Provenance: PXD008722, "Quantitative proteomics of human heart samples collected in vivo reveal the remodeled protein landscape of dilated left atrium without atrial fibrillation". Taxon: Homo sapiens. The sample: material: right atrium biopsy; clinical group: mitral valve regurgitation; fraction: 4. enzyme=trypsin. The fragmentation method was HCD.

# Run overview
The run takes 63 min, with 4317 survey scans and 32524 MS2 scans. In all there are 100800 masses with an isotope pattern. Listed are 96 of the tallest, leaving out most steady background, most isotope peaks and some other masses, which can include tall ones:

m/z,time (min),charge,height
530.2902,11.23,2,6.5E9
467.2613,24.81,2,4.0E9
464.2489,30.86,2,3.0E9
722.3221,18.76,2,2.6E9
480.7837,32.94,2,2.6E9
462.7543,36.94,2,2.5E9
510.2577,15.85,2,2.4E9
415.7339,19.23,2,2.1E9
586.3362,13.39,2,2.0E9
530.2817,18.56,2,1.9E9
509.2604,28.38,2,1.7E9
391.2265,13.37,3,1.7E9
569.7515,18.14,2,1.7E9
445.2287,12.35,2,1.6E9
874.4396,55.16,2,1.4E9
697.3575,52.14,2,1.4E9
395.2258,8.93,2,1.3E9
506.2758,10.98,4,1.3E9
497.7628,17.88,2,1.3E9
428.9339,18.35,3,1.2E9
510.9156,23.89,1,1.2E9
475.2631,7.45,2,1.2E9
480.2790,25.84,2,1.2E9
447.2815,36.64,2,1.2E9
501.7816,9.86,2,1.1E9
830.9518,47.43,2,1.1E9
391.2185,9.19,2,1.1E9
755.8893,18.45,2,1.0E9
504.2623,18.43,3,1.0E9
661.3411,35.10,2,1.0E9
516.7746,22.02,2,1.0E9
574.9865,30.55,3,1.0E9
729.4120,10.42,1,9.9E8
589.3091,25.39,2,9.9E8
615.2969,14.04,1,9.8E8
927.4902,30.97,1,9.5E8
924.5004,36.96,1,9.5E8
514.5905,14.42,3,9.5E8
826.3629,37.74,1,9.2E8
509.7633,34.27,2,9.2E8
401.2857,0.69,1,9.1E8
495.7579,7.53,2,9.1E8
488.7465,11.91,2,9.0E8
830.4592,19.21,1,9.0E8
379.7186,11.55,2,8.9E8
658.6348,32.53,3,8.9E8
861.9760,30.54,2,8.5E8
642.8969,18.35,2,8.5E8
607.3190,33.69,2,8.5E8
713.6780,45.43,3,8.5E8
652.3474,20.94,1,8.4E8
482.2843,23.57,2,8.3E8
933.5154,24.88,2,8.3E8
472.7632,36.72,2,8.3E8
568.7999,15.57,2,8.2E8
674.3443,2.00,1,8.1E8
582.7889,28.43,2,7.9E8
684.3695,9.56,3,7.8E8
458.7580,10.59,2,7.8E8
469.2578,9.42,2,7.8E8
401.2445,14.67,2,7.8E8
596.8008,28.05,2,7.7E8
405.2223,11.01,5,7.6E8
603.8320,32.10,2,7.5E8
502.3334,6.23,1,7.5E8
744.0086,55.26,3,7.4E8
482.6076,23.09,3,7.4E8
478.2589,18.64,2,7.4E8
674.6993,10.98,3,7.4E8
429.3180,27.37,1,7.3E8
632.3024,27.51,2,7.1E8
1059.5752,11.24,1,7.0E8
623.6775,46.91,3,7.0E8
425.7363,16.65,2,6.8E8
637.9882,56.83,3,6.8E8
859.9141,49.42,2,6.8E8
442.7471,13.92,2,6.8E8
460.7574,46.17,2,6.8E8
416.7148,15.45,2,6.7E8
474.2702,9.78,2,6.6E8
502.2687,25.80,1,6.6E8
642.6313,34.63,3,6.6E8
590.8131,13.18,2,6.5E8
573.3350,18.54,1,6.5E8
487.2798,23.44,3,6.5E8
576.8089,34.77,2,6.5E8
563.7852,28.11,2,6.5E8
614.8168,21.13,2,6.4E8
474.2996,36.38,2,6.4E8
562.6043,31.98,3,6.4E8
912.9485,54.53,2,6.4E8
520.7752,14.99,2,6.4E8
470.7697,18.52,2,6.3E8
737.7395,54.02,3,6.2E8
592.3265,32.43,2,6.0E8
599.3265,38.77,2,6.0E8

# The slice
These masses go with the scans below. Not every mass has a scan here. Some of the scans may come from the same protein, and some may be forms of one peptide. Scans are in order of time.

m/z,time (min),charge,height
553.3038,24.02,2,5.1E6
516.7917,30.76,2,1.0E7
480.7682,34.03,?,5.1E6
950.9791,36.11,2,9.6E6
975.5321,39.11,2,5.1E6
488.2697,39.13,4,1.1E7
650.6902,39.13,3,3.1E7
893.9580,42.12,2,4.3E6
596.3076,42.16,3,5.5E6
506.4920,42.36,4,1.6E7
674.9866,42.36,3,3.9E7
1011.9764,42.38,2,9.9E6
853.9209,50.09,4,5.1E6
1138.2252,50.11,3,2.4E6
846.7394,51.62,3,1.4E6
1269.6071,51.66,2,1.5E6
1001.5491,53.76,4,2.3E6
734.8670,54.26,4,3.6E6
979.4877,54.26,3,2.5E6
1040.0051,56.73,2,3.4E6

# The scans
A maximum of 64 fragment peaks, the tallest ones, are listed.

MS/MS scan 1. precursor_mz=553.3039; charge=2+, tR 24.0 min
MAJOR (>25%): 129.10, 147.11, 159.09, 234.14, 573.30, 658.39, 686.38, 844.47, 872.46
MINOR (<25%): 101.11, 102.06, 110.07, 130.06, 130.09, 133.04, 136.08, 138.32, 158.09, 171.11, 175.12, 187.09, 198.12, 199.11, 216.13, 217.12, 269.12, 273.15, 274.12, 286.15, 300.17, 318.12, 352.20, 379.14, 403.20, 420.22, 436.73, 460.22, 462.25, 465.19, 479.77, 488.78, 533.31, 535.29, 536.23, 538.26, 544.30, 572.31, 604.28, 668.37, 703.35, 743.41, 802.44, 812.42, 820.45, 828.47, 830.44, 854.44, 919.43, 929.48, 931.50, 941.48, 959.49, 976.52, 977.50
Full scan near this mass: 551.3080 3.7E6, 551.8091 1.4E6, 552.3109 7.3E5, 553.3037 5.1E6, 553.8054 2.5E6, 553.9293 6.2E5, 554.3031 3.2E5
Proposed sequence: ERSSILWSK [99%]
Peaks accounted for:
| m/z | ion |
|---|---|
| 686.38 | b6 |
| 159.09 | Imm-W |
| 234.14 | y2 |
| 872.46 | b7 |
| 129.10 | y1-H2O |
| 844.47 | a7 |
| 147.11 | y1 |
| 573.30 | b5 |
| 658.39 | a6 |
| 959.49 | b8 |
| 130.09 | y1-NH3 |
| 420.22 | y3 |
| 544.30 | p-H2O++ |
| 216.13 | y2-H2O |
| 931.50 | a8 |
| 488.78 | y8++ |
| 533.31 | y4 |
| 941.48 | b8-H2O |
| 820.45 | y7 |
| 269.12 | b2-NH3 |
| 668.37 | b6-H2O |
| 460.22 | b4 |
| 479.77 | y8-H2O++ |
| 286.15 | b2 |
| 854.44 | b7-H2O |
| 217.12 | y2-NH3 |
| 101.11 | Imm-K |
| 802.44 | y7-H2O |
| 300.17 | internal LW |
| 274.12 | internal WS |
| 403.20 | y3-NH3 |
| 436.73 | b7++ |
| 102.06 | a1 |

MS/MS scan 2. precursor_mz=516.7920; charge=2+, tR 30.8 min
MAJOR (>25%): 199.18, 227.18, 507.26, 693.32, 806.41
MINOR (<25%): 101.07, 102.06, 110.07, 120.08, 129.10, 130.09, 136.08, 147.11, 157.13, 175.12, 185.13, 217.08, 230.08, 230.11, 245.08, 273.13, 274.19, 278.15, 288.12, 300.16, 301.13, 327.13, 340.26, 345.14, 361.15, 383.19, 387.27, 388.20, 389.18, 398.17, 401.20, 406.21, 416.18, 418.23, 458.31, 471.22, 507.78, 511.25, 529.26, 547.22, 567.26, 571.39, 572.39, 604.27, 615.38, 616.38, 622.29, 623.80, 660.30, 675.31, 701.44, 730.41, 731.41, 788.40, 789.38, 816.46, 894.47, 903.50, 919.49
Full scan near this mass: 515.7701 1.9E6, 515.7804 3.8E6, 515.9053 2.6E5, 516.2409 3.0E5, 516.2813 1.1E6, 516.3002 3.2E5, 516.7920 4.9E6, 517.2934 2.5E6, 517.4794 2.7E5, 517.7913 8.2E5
Proposed sequence: ILIADTQMK [99%]
Peaks accounted for:
| m/z | ion |
|---|---|
| 806.41 | y7 |
| 199.18 | a2 |
| 693.32 | y6 |
| 227.18 | b2 |
| 507.26 | y4 |
| 622.29 | y5 |
| 919.49 | y8 |
| 278.15 | y2 |
| 230.11 | internal TQ |
| 129.10 | y1-H2O |
| 416.18 | internal ADTQ |
| 406.21 | y3 |
| 788.40 | y7-H2O |
| 389.18 | y3-NH3 |
| 157.13 | internal IA-CO |
| 185.13 | internal IA |
| 388.20 | y3-H2O |
| 345.14 | internal DTQ |
| 147.11 | y1 |
| 101.07 | Imm-Q |
| 401.20 | internal IADT |
| 300.16 | internal IAD |
| 675.31 | y6-H2O |
| 327.13 | internal DTQ-H2O |
| 217.08 | internal DT |
| 288.12 | internal ADT |
| 130.09 | y1-NH3 |
| 604.27 | y5-H2O |
| 789.38 | y7-NH3 |
| 340.26 | b3 |
| 361.15 | internal TQM |

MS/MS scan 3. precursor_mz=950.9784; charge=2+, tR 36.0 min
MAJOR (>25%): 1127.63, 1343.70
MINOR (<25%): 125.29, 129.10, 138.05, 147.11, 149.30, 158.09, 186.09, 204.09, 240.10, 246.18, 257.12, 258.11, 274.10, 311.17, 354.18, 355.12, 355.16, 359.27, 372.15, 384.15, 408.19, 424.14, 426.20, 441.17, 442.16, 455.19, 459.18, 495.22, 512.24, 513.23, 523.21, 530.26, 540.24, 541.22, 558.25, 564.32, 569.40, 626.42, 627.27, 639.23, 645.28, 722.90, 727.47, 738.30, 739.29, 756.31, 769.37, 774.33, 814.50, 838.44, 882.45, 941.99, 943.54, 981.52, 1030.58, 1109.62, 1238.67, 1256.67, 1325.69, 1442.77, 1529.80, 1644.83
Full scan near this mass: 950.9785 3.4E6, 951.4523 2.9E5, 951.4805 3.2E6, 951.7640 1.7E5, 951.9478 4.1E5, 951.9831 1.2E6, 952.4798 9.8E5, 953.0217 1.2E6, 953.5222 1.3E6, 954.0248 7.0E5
Proposed sequence: NAADSVSEPSESTGPIIVK [99%]
Peaks accounted for:
| m/z | ion |
|---|---|
| 1127.63 | y11 |
| 1343.70 | y13 |
| 186.09 | b2 |
| 1256.67 | y12 |
| 372.15 | b4 |
| 257.12 | b3 |
| 626.42 | y6 |
| 459.18 | b5 |
| 1529.80 | y15 |
| 540.24 | b6-H2O |
| 814.50 | y8 |
| 1442.77 | y14 |
| 441.17 | b5-H2O |
| 1644.83 | y16 |
| 158.09 | a2 |
| 569.40 | y5 |
| 727.47 | y7 |
| 558.25 | b6 |
| 1030.58 | y10 |
| 246.18 | y2 |
| 756.31 | b8-H2O |
| 1109.62 | y11-H2O |
| 355.12 | b4-NH3 |
| 147.11 | y1 |
| 359.27 | y3 |
| 1238.67 | y12-H2O |
| 1325.69 | y13-H2O |
| 943.54 | y9 |
| 530.26 | a6 |
| 240.10 | b3-NH3 |
| 258.11 | internal AAD |
| 274.10 | internal ADS |
| 627.27 | b7-H2O |
| 541.22 | b6-NH3 |
| 442.16 | b5-NH3 |
| 564.32 | y11++ |
| 129.10 | y1-H2O |
| 645.28 | b7 |
| 774.33 | b8 |

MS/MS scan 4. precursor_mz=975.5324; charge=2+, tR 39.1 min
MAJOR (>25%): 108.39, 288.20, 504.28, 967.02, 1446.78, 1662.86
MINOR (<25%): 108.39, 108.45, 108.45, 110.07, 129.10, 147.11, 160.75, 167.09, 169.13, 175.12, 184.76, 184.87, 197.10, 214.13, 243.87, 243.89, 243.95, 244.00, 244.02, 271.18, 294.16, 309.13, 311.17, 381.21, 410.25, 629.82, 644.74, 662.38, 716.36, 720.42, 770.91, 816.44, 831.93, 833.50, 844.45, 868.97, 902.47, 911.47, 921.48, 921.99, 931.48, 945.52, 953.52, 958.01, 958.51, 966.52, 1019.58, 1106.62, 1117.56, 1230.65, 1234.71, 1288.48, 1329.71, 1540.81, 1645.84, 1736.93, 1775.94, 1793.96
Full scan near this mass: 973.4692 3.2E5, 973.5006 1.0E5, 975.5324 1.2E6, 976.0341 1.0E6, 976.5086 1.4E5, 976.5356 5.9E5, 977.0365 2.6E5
Proposed sequence: GRPVPNVLWSKPDTDLR [99%]
Peaks accounted for:
| m/z | ion |
|---|---|
| 288.20 | y2 |
| 1662.86 | b15 |
| 967.02 | p-NH3++ |
| 1446.78 | b13 |
| 504.28 | y4 |
| 966.52 | p-H2O++ |
| 1736.93 | y15 |
| 175.12 | y1 |
| 197.10 | b2-NH3 |
| 214.13 | b2 |
| 1540.81 | y13 |
| 1234.71 | b11 |
| 770.91 | y13++ |
| 716.36 | y6 |
| 1775.94 | b16 |
| 1117.56 | y9 |
| 410.25 | b4 |
| 1230.65 | y10 |
| 1019.58 | b9 |
| 1645.84 | b15-NH3 |
| 868.97 | y15++ |
| 931.48 | y8 |
| 833.50 | b8 |
| 1106.62 | b10 |
| 831.93 | b15++ |
| 271.18 | y2-NH3 |
| 844.45 | y7 |
| 720.42 | b7 |
| 311.17 | internal VPN |
| 1329.71 | y11 |
| 294.16 | b3-NH3 |

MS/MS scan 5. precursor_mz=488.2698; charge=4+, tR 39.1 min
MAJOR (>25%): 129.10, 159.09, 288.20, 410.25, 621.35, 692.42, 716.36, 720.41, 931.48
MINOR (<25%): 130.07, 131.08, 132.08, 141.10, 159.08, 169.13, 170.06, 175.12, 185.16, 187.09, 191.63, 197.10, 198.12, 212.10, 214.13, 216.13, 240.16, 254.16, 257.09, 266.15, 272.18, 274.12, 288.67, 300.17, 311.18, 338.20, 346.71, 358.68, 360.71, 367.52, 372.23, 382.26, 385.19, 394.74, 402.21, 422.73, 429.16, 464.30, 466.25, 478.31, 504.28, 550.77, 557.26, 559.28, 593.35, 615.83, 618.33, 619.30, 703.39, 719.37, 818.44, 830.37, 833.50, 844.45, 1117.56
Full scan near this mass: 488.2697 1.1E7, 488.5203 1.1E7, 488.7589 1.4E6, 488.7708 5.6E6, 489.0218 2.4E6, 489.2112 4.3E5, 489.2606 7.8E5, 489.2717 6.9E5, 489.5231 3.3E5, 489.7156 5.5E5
The same neutral mass as scan 4, at another charge and at about the same time. Recurring here: scan 4's b8, y1, y2, y4, y6, y7, y8 and y9.
Proposed sequence: GRPVPNVLWSKPDTDLR [99%]
Peaks accounted for:
| m/z | ion |
|---|---|
| 716.36 | y6 |
| 621.35 | b6 |
| 288.20 | y2 |
| 410.25 | b4 |
| 931.48 | y8 |
| 720.41 | b7 |
| 692.42 | a7 |
| 159.09 | Imm-W |
| 559.28 | y9++ |
| 216.13 | internal SK |
| 254.16 | b5++ |
| 504.28 | y4 |
| 382.26 | a4 |
| 212.10 | internal PN |
| 311.18 | b6++ |
| 360.71 | b7++ |
| 844.45 | y7 |
| 422.73 | y7++ |
| 466.25 | y8++ |
| 593.35 | a6 |
| 615.83 | y10++ |
| 272.18 | internal LW-CO |
| 358.68 | y6++ |
| 175.12 | y1 |
| 300.17 | internal LW |
| 429.16 | internal PDTD |
| 214.13 | b2 |
| 619.30 | y5 |
| 198.12 | internal SK-H2O |
| 197.10 | b2-NH3 |
| 703.39 | b7-NH3 |
| 274.12 | internal WS |
| 833.50 | b8 |
| 550.77 | y9-NH3++ |
| 1117.56 | y9 |
| 402.21 | internal WSK |

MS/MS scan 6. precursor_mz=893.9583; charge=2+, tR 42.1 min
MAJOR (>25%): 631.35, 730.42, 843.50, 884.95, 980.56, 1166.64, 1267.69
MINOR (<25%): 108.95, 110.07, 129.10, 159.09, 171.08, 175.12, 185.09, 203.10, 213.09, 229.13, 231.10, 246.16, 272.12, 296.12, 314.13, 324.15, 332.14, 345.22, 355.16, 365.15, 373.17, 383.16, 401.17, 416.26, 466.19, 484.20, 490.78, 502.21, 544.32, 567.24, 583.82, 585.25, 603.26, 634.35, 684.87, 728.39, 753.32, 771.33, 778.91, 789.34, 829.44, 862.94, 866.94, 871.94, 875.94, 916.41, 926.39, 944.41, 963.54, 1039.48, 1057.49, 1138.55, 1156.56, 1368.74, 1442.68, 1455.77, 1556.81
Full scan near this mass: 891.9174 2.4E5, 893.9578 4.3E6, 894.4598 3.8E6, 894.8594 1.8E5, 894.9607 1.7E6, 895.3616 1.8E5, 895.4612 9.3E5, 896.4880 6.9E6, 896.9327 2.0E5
Proposed sequence: ETTSTTWHIVSQAVAR [99%]
Peaks accounted for:
| m/z | ion |
|---|---|
| 980.56 | y9 |
| 843.50 | y8 |
| 730.42 | y7 |
| 1166.64 | y10 |
| 884.95 | p-H2O++ |
| 631.35 | y6 |
| 1267.69 | y11 |
| 944.41 | b8 |
| 490.78 | y9++ |
| 1057.49 | b9 |
| 1368.74 | y12 |
| 778.91 | y14++ |
| 175.12 | y1 |
| 728.39 | y13++ |
| 314.13 | b3-H2O |
| 1455.77 | y13 |
| 583.82 | y10++ |
| 926.39 | b8-H2O |
| 1156.56 | b10 |
| 603.26 | b6-H2O |
| 246.16 | y2 |
| 916.41 | a8 |
| 416.26 | y4 |
| 110.07 | Imm-H |
| 544.32 | y5 |
| 634.35 | y11++ |
| 829.44 | y15++ |
| 789.34 | b7-H2O |
| 684.87 | y12++ |
| 401.17 | b4-H2O |
| 213.09 | b2-H2O |
| 1039.48 | b9-H2O |
| 1556.81 | y14 |
| 231.10 | b2 |
| 502.21 | b5-H2O |
| 345.22 | y3 |
| 203.10 | a2 |
| 324.15 | internal WH |
| 332.14 | b3 |
| 1442.68 | b13 |
| 1138.55 | b10-H2O |
| 963.54 | y9-NH3 |
| 159.09 | Imm-W |
| 229.13 | y2-NH3 |

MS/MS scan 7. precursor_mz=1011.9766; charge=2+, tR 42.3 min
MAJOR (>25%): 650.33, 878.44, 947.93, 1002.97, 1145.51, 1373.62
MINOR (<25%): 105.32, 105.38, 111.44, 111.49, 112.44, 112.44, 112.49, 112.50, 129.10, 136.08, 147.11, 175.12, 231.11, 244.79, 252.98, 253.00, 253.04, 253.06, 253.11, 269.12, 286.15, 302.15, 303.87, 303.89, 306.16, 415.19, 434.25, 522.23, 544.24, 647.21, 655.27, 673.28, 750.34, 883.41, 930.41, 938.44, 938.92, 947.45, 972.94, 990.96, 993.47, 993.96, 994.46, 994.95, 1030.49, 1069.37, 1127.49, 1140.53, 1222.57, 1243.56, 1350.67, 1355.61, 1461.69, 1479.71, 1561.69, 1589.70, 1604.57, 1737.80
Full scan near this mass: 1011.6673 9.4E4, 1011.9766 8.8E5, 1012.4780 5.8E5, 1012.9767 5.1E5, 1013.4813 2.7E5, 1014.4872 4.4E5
Proposed sequence: EREEEPLFDIDSEMRK [99%]
Peaks accounted for:
| m/z | ion |
|---|---|
| 1002.97 | p-H2O++ |
| 650.33 | y5 |
| 1373.62 | b11 |
| 1145.51 | b9 |
| 878.44 | y7 |
| 1350.67 | y11 |
| 938.92 | b15++ |
| 673.28 | b5 |
| 947.45 | y15++ |
| 434.25 | y3 |
| 1589.70 | b13 |
| 544.24 | b4 |
| 1479.71 | y12 |
| 1127.49 | b9-H2O |
| 883.41 | b7 |
| 1737.80 | y14 |
| 269.12 | b2-NH3 |
| 1355.61 | b11-H2O |
| 129.10 | y1-H2O |
| 286.15 | b2 |
| 1140.53 | y9 |
| 993.47 | y8 |
| 655.27 | b5-H2O |
| 1030.49 | b8 |
| 415.19 | b3 |
| 930.41 | b15-NH3++ |
| 1461.69 | y12-H2O |
| 1561.69 | a13 |
| 147.11 | y1 |
| 938.44 | y15-H2O++ |

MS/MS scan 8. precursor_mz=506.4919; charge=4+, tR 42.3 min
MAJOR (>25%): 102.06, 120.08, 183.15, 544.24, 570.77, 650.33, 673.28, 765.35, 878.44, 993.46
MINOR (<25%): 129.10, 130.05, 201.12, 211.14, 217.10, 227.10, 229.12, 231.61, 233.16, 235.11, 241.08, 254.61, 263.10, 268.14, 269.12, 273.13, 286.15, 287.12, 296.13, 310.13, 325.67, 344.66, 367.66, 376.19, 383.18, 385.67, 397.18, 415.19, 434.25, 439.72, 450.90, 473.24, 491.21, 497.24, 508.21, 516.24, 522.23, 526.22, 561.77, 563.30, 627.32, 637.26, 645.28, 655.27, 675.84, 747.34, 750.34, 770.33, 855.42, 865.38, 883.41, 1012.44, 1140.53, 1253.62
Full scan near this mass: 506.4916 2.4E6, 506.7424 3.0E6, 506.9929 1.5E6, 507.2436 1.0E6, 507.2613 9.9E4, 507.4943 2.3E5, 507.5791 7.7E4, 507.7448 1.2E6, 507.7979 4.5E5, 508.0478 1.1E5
The same neutral mass as scan 7, at another charge and at about the same time. Recurring here: scan 7's b4, b5, b7, y3, y5, y7, y8 and y9.
Proposed sequence: EREEEPLFDIDSEMRK [99%]
Peaks accounted for:
| m/z | ion |
|---|---|
| 673.28 | b5 |
| 765.35 | y6 |
| 120.08 | Imm-F |
| 570.77 | y9++ |
| 544.24 | b4 |
| 650.33 | y5 |
| 183.15 | internal PL-CO |
| 993.46 | y8 |
| 878.44 | y7 |
| 102.06 | a1 |
| 645.28 | a5 |
| 263.10 | internal FD |
| 497.24 | y8++ |
| 526.22 | b4-H2O |
| 1140.53 | y9 |
| 201.12 | internal DI-CO |
| 439.72 | y7++ |
| 655.27 | b5-H2O |
| 434.25 | y3 |
| 211.14 | internal PL |
| 675.84 | y11++ |
| 516.24 | a4 |
| 235.11 | internal FD-CO |
| 473.24 | internal PLFD |
| 385.67 | b6++ |
| 627.32 | y10++ |
| 325.67 | y5++ |
| 883.41 | b7 |
| 563.30 | y4 |
| 376.19 | internal LFD |
| 450.90 | y11+++ |
| 397.18 | b3-H2O |
| 415.19 | b3 |
| 229.12 | internal DI |
| 383.18 | y6++ |
| 770.33 | b6 |
| 268.14 | b2-H2O |
| 227.10 | internal EP |
| 855.42 | a7 |
| 286.15 | b2 |
| 561.77 | y9-H2O++ |
| 269.12 | b2-NH3 |
| 747.34 | y6-H2O |
| 129.10 | y1-H2O |
| 491.21 | internal FDID |
| 1253.62 | y10 |

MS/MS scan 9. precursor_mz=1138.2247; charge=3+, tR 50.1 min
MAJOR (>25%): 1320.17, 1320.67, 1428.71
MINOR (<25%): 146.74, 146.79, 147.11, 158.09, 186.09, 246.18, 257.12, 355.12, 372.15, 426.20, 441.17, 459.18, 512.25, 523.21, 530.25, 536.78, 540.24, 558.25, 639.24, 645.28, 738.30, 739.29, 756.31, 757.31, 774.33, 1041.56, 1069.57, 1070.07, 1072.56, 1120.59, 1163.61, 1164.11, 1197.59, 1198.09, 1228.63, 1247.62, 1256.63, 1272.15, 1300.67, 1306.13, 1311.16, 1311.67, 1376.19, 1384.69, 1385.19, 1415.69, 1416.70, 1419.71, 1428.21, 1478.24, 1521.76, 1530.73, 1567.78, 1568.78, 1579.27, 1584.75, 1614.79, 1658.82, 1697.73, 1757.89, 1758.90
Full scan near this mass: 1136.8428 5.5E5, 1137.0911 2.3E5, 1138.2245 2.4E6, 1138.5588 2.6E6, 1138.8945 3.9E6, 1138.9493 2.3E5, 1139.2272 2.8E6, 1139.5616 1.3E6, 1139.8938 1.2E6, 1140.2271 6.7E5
Compared with scan 3, this peptide measures about 1511.71 Da heavier. Recurring here: scan 3's b3, b4, b5, b6, b7, b8, y1 and y2. Shifted by that mass, divided by the ion's charge: that scan's y11++ to 1320.17 (y24++ here).
Proposed sequence: NAADSVSEPSESTGPIIVKDDVEPPRVMMDVK [99%]
Peaks accounted for:
| m/z | ion |
|---|---|
| 1320.67 | y24++ 13C |
| 1320.17 | y24++ |
| 1072.56 | y9 |
| 186.09 | b2 |
| 1428.21 | y26++ |
| 1311.67 | y24-NH3++ |
| 540.24 | b6-H2O |
| 372.15 | b4 |
| 1385.19 | y25++ 13C |
| 257.12 | b3 |
| 246.18 | y2 |
| 158.09 | a2 |
| 1164.11 | y21++ 13C |
| 459.18 | b5 |
| 441.17 | b5-H2O |
| 1070.07 | y19++ 13C |
| 1376.19 | y25-NH3++ |
| 558.25 | b6 |
| 1163.61 | y21++ |
| 1300.67 | y11 |
| 1419.71 | y26-NH3++ |
| 1416.70 | y12 13C |
| 756.31 | b8-H2O |
| 1415.69 | y12 |
| 1311.16 | y24-H2O++ |
| 1530.73 | y13 |
| 1384.69 | y25++ |
| 147.11 | y1 |
| 774.33 | b8 |
| 1758.90 | y15 13C |
| 1658.82 | y14 |
| 355.12 | b4-NH3 |
| 757.31 | b8-NH3 |
| 530.25 | a6 |
| 1069.57 | y19++ |
| 645.28 | b7 |
| 536.78 | y9++ |
| 1757.89 | y15 |

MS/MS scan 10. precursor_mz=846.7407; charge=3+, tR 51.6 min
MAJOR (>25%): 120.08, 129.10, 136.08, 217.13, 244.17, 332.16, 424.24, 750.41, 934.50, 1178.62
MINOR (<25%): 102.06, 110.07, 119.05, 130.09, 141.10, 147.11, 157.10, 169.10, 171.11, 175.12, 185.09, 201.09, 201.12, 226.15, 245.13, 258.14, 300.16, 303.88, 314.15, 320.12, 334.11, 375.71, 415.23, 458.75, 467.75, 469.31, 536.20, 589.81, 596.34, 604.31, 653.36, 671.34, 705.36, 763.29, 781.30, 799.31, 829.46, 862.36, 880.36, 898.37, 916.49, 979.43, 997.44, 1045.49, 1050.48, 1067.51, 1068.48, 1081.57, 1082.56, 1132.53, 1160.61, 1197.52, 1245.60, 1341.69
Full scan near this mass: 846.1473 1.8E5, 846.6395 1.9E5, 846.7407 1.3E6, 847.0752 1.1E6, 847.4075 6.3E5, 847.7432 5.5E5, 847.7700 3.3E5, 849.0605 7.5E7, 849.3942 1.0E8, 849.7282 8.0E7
Proposed sequence: SSYSESSAVVAEYPFSPPGPPGTPK [99%]
Peaks accounted for:
| m/z | ion |
|---|---|
| 136.08 | Imm-Y |
| 1178.62 | y12 |
| 424.24 | y9++ |
| 750.41 | y8 |
| 934.50 | y10 |
| 129.10 | y1-H2O |
| 332.16 | internal PFS |
| 217.13 | internal PF-CO |
| 120.08 | Imm-F |
| 244.17 | y2 |
| 245.13 | internal PF |
| 653.36 | y7 |
| 898.37 | b9 |
| 596.34 | y6 |
| 1081.57 | y11 |
| 589.81 | y12++ |
| 880.36 | b9-H2O |
| 201.09 | internal AE |
| 829.46 | y9-H2O |
| 781.30 | b8-H2O |
| 1341.69 | y13 |
| 102.06 | Imm-E |
| 799.31 | b8 |
| 375.71 | y8++ |
| 997.44 | b10 |
| 300.16 | internal VAE |
| 1068.48 | b11 |
| 916.49 | y10-H2O |
| 314.15 | internal PFS-H2O |
| 1160.61 | y12-H2O |
| 147.11 | y1 |
| 171.11 | internal AV |
| 1197.52 | b12 |
| 320.12 | b3-H2O |
| 415.23 | y9-H2O++ |
| 185.09 | internal SP |
| 458.75 | y10-H2O++ |
| 536.20 | b5-H2O |
| 226.15 | y2-H2O |
| 258.14 | internal SAV |
| 130.09 | y1-NH3 |
| 157.10 | internal SP-CO |
| 467.75 | y10++ |
| 979.43 | b10-H2O |
| 671.34 | y13++ |
| 1050.48 | b11-H2O |

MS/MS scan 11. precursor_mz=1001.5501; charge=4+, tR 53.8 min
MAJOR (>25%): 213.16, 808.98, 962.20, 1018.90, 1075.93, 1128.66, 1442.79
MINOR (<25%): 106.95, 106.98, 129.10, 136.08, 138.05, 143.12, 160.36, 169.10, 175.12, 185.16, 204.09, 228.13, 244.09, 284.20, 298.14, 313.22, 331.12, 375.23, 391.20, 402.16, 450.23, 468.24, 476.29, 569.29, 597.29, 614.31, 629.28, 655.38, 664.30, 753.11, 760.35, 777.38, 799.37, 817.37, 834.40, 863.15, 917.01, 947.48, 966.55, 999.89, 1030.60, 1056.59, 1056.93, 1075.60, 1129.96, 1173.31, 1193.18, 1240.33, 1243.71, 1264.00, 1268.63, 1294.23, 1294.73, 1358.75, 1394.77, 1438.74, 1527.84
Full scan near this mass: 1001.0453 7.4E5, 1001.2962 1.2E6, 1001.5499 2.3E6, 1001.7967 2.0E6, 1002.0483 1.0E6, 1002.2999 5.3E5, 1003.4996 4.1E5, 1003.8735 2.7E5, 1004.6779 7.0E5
Proposed sequence: VLASNEYGIGLPAETTEPVKVSEPPLPPGRVTLVDVTR picked at isotope +2 [99%]
Peaks accounted for:
| m/z | ion |
|---|---|
| 962.20 | y27+++ |
| 808.98 | y15++ |
| 1442.79 | y27++ |
| 1018.90 | y29+++ |
| 1075.93 | y31+++ 13C |
| 1128.66 | y21++ |
| 213.16 | b2 |
| 185.16 | a2 |
| 375.23 | y3 |
| 1075.60 | y31+++ |
| 1056.93 | y30+++ 13C |
| 1294.73 | y24++ 13C |
| 1129.96 | y32+++ |
| 999.89 | y28+++ |
| 597.29 | b6-NH3 |
| 917.01 | y17++ |
| 284.20 | b3 |
| 228.13 | internal GIG |
| 614.31 | b6 |
| 1294.23 | y24++ |
| 1243.71 | y23++ |
| 966.55 | y18++ |
| 1193.18 | y22++ |
| 1527.84 | y29++ |
| 402.16 | internal ASNE |
| 331.12 | internal SNE |
| 175.12 | y1 |
| 1056.59 | y30+++ |
| 817.37 | b8-NH3 |
| 655.38 | y12++ |
| 468.24 | b5-NH3 |
| 298.14 | internal PAE |
| 1030.60 | y19++ |
| 834.40 | b8 |
| 391.20 | internal YGIG |
| 1358.75 | y25++ |
| 136.08 | Imm-Y |
| 863.15 | y24+++ |
| 629.28 | internal PAETTE |
| 244.09 | internal NE |
| 777.38 | b7 |
| 760.35 | b7-NH3 |
| 169.10 | internal PA |
| 947.48 | b9 |

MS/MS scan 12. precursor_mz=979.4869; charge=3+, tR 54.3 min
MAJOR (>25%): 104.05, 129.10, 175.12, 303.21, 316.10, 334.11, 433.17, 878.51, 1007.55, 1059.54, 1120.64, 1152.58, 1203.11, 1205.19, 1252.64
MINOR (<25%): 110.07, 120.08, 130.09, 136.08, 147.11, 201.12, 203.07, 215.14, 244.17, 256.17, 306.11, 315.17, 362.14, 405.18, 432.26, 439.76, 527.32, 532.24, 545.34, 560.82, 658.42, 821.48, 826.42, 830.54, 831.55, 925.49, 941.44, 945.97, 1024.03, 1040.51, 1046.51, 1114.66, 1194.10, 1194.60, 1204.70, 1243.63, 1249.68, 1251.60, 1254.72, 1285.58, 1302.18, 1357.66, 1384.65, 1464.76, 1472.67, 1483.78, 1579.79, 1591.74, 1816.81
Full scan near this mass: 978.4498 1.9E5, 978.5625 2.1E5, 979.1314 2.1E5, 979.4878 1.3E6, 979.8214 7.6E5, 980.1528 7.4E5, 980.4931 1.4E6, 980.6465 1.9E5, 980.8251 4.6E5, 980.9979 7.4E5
Proposed sequence: DSMVVTWARPVDDGGTEIEGYILEKR [99%]
Peaks accounted for:
| m/z | ion |
|---|---|
| 1203.11 | y21++ |
| 1252.64 | y22++ |
| 334.11 | b3 |
| 316.10 | b3-H2O |
| 1007.55 | y8 |
| 878.51 | y7 |
| 433.17 | b4 |
| 104.05 | Imm-M |
| 1152.58 | y20++ |
| 175.12 | y1 |
| 1059.54 | y19++ |
| 1120.64 | y9 |
| 303.21 | y2 |
| 1302.18 | y23++ |
| 1464.76 | y13 |
| 1046.51 | b9 |
| 136.08 | Imm-Y |
| 1249.68 | y10 |
| 1194.60 | y21-NH3++ |
| 1579.79 | y14 |
| 658.42 | y5 |
| 1243.63 | y22-H2O++ |
| 405.18 | a4 |
| 545.34 | y4 |
| 1024.03 | y18++ |
| 532.24 | b5 |
| 203.07 | b2 |
| 821.48 | y6 |
| 306.11 | a3 |
| 1194.10 | y21-H2O++ |
| 1357.66 | b12 |
| 439.76 | y7++ |
| 1472.67 | b13 |
| 432.26 | y3 |
| 201.12 | internal VT |
| 1816.81 | b17 |
| 560.82 | y9++ |
| 945.97 | y17++ |

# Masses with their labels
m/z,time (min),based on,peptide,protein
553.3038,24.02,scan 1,ERSSILWSK,TTN
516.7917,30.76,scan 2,ILIADTQMK,TTN
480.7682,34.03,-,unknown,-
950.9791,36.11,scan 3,NAADSVSEPSESTGPIIVK,TTN
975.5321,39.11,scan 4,GRPVPNVLWSKPDTDLR,TTN
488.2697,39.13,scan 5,GRPVPNVLWSKPDTDLR,TTN
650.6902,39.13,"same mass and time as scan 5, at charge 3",GRPVPNVLWSKPDTDLR,TTN
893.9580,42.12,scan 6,ETTSTTWHIVSQAVAR,TTN
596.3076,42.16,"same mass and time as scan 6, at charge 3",ETTSTTWHIVSQAVAR,TTN
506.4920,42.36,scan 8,EREEEPLFDIDSEMRK,TTN
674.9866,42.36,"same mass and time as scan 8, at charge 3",EREEEPLFDIDSEMRK,TTN
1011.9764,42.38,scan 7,EREEEPLFDIDSEMRK,TTN
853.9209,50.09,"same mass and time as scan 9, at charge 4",NAADSVSEPSESTGPIIVKDDVEPPRVMMDVK,TTN
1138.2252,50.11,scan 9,NAADSVSEPSESTGPIIVKDDVEPPRVMMDVK,TTN
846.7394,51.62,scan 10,SSYSESSAVVAEYPFSPPGPPGTPK,TTN
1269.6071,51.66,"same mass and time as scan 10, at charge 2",SSYSESSAVVAEYPFSPPGPPGTPK,TTN
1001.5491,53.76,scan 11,VLASNEYGIGLPAETTEPVKVSEPPLPPGRVTLVDVTR picked at isotope +2,TTN
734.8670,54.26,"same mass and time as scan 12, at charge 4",DSMVVTWARPVDDGGTEIEGYILEKR,TTN
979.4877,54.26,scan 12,DSMVVTWARPVDDGGTEIEGYILEKR,TTN
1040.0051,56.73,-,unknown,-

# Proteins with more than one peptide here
- Scans 1, 2, 3, 4, 5, 6, 7, 8, 9, 10, 11 and 12: 10 peptides of Titin (TTN, Q8WZ42). These scans cover residues 25843-25868, 26199-26236, 26455-26470, 26497-26521, 26554-26562, 26566-26574, 26690-26721, 27106-27121 and 27139-27155 of its 34350 residues.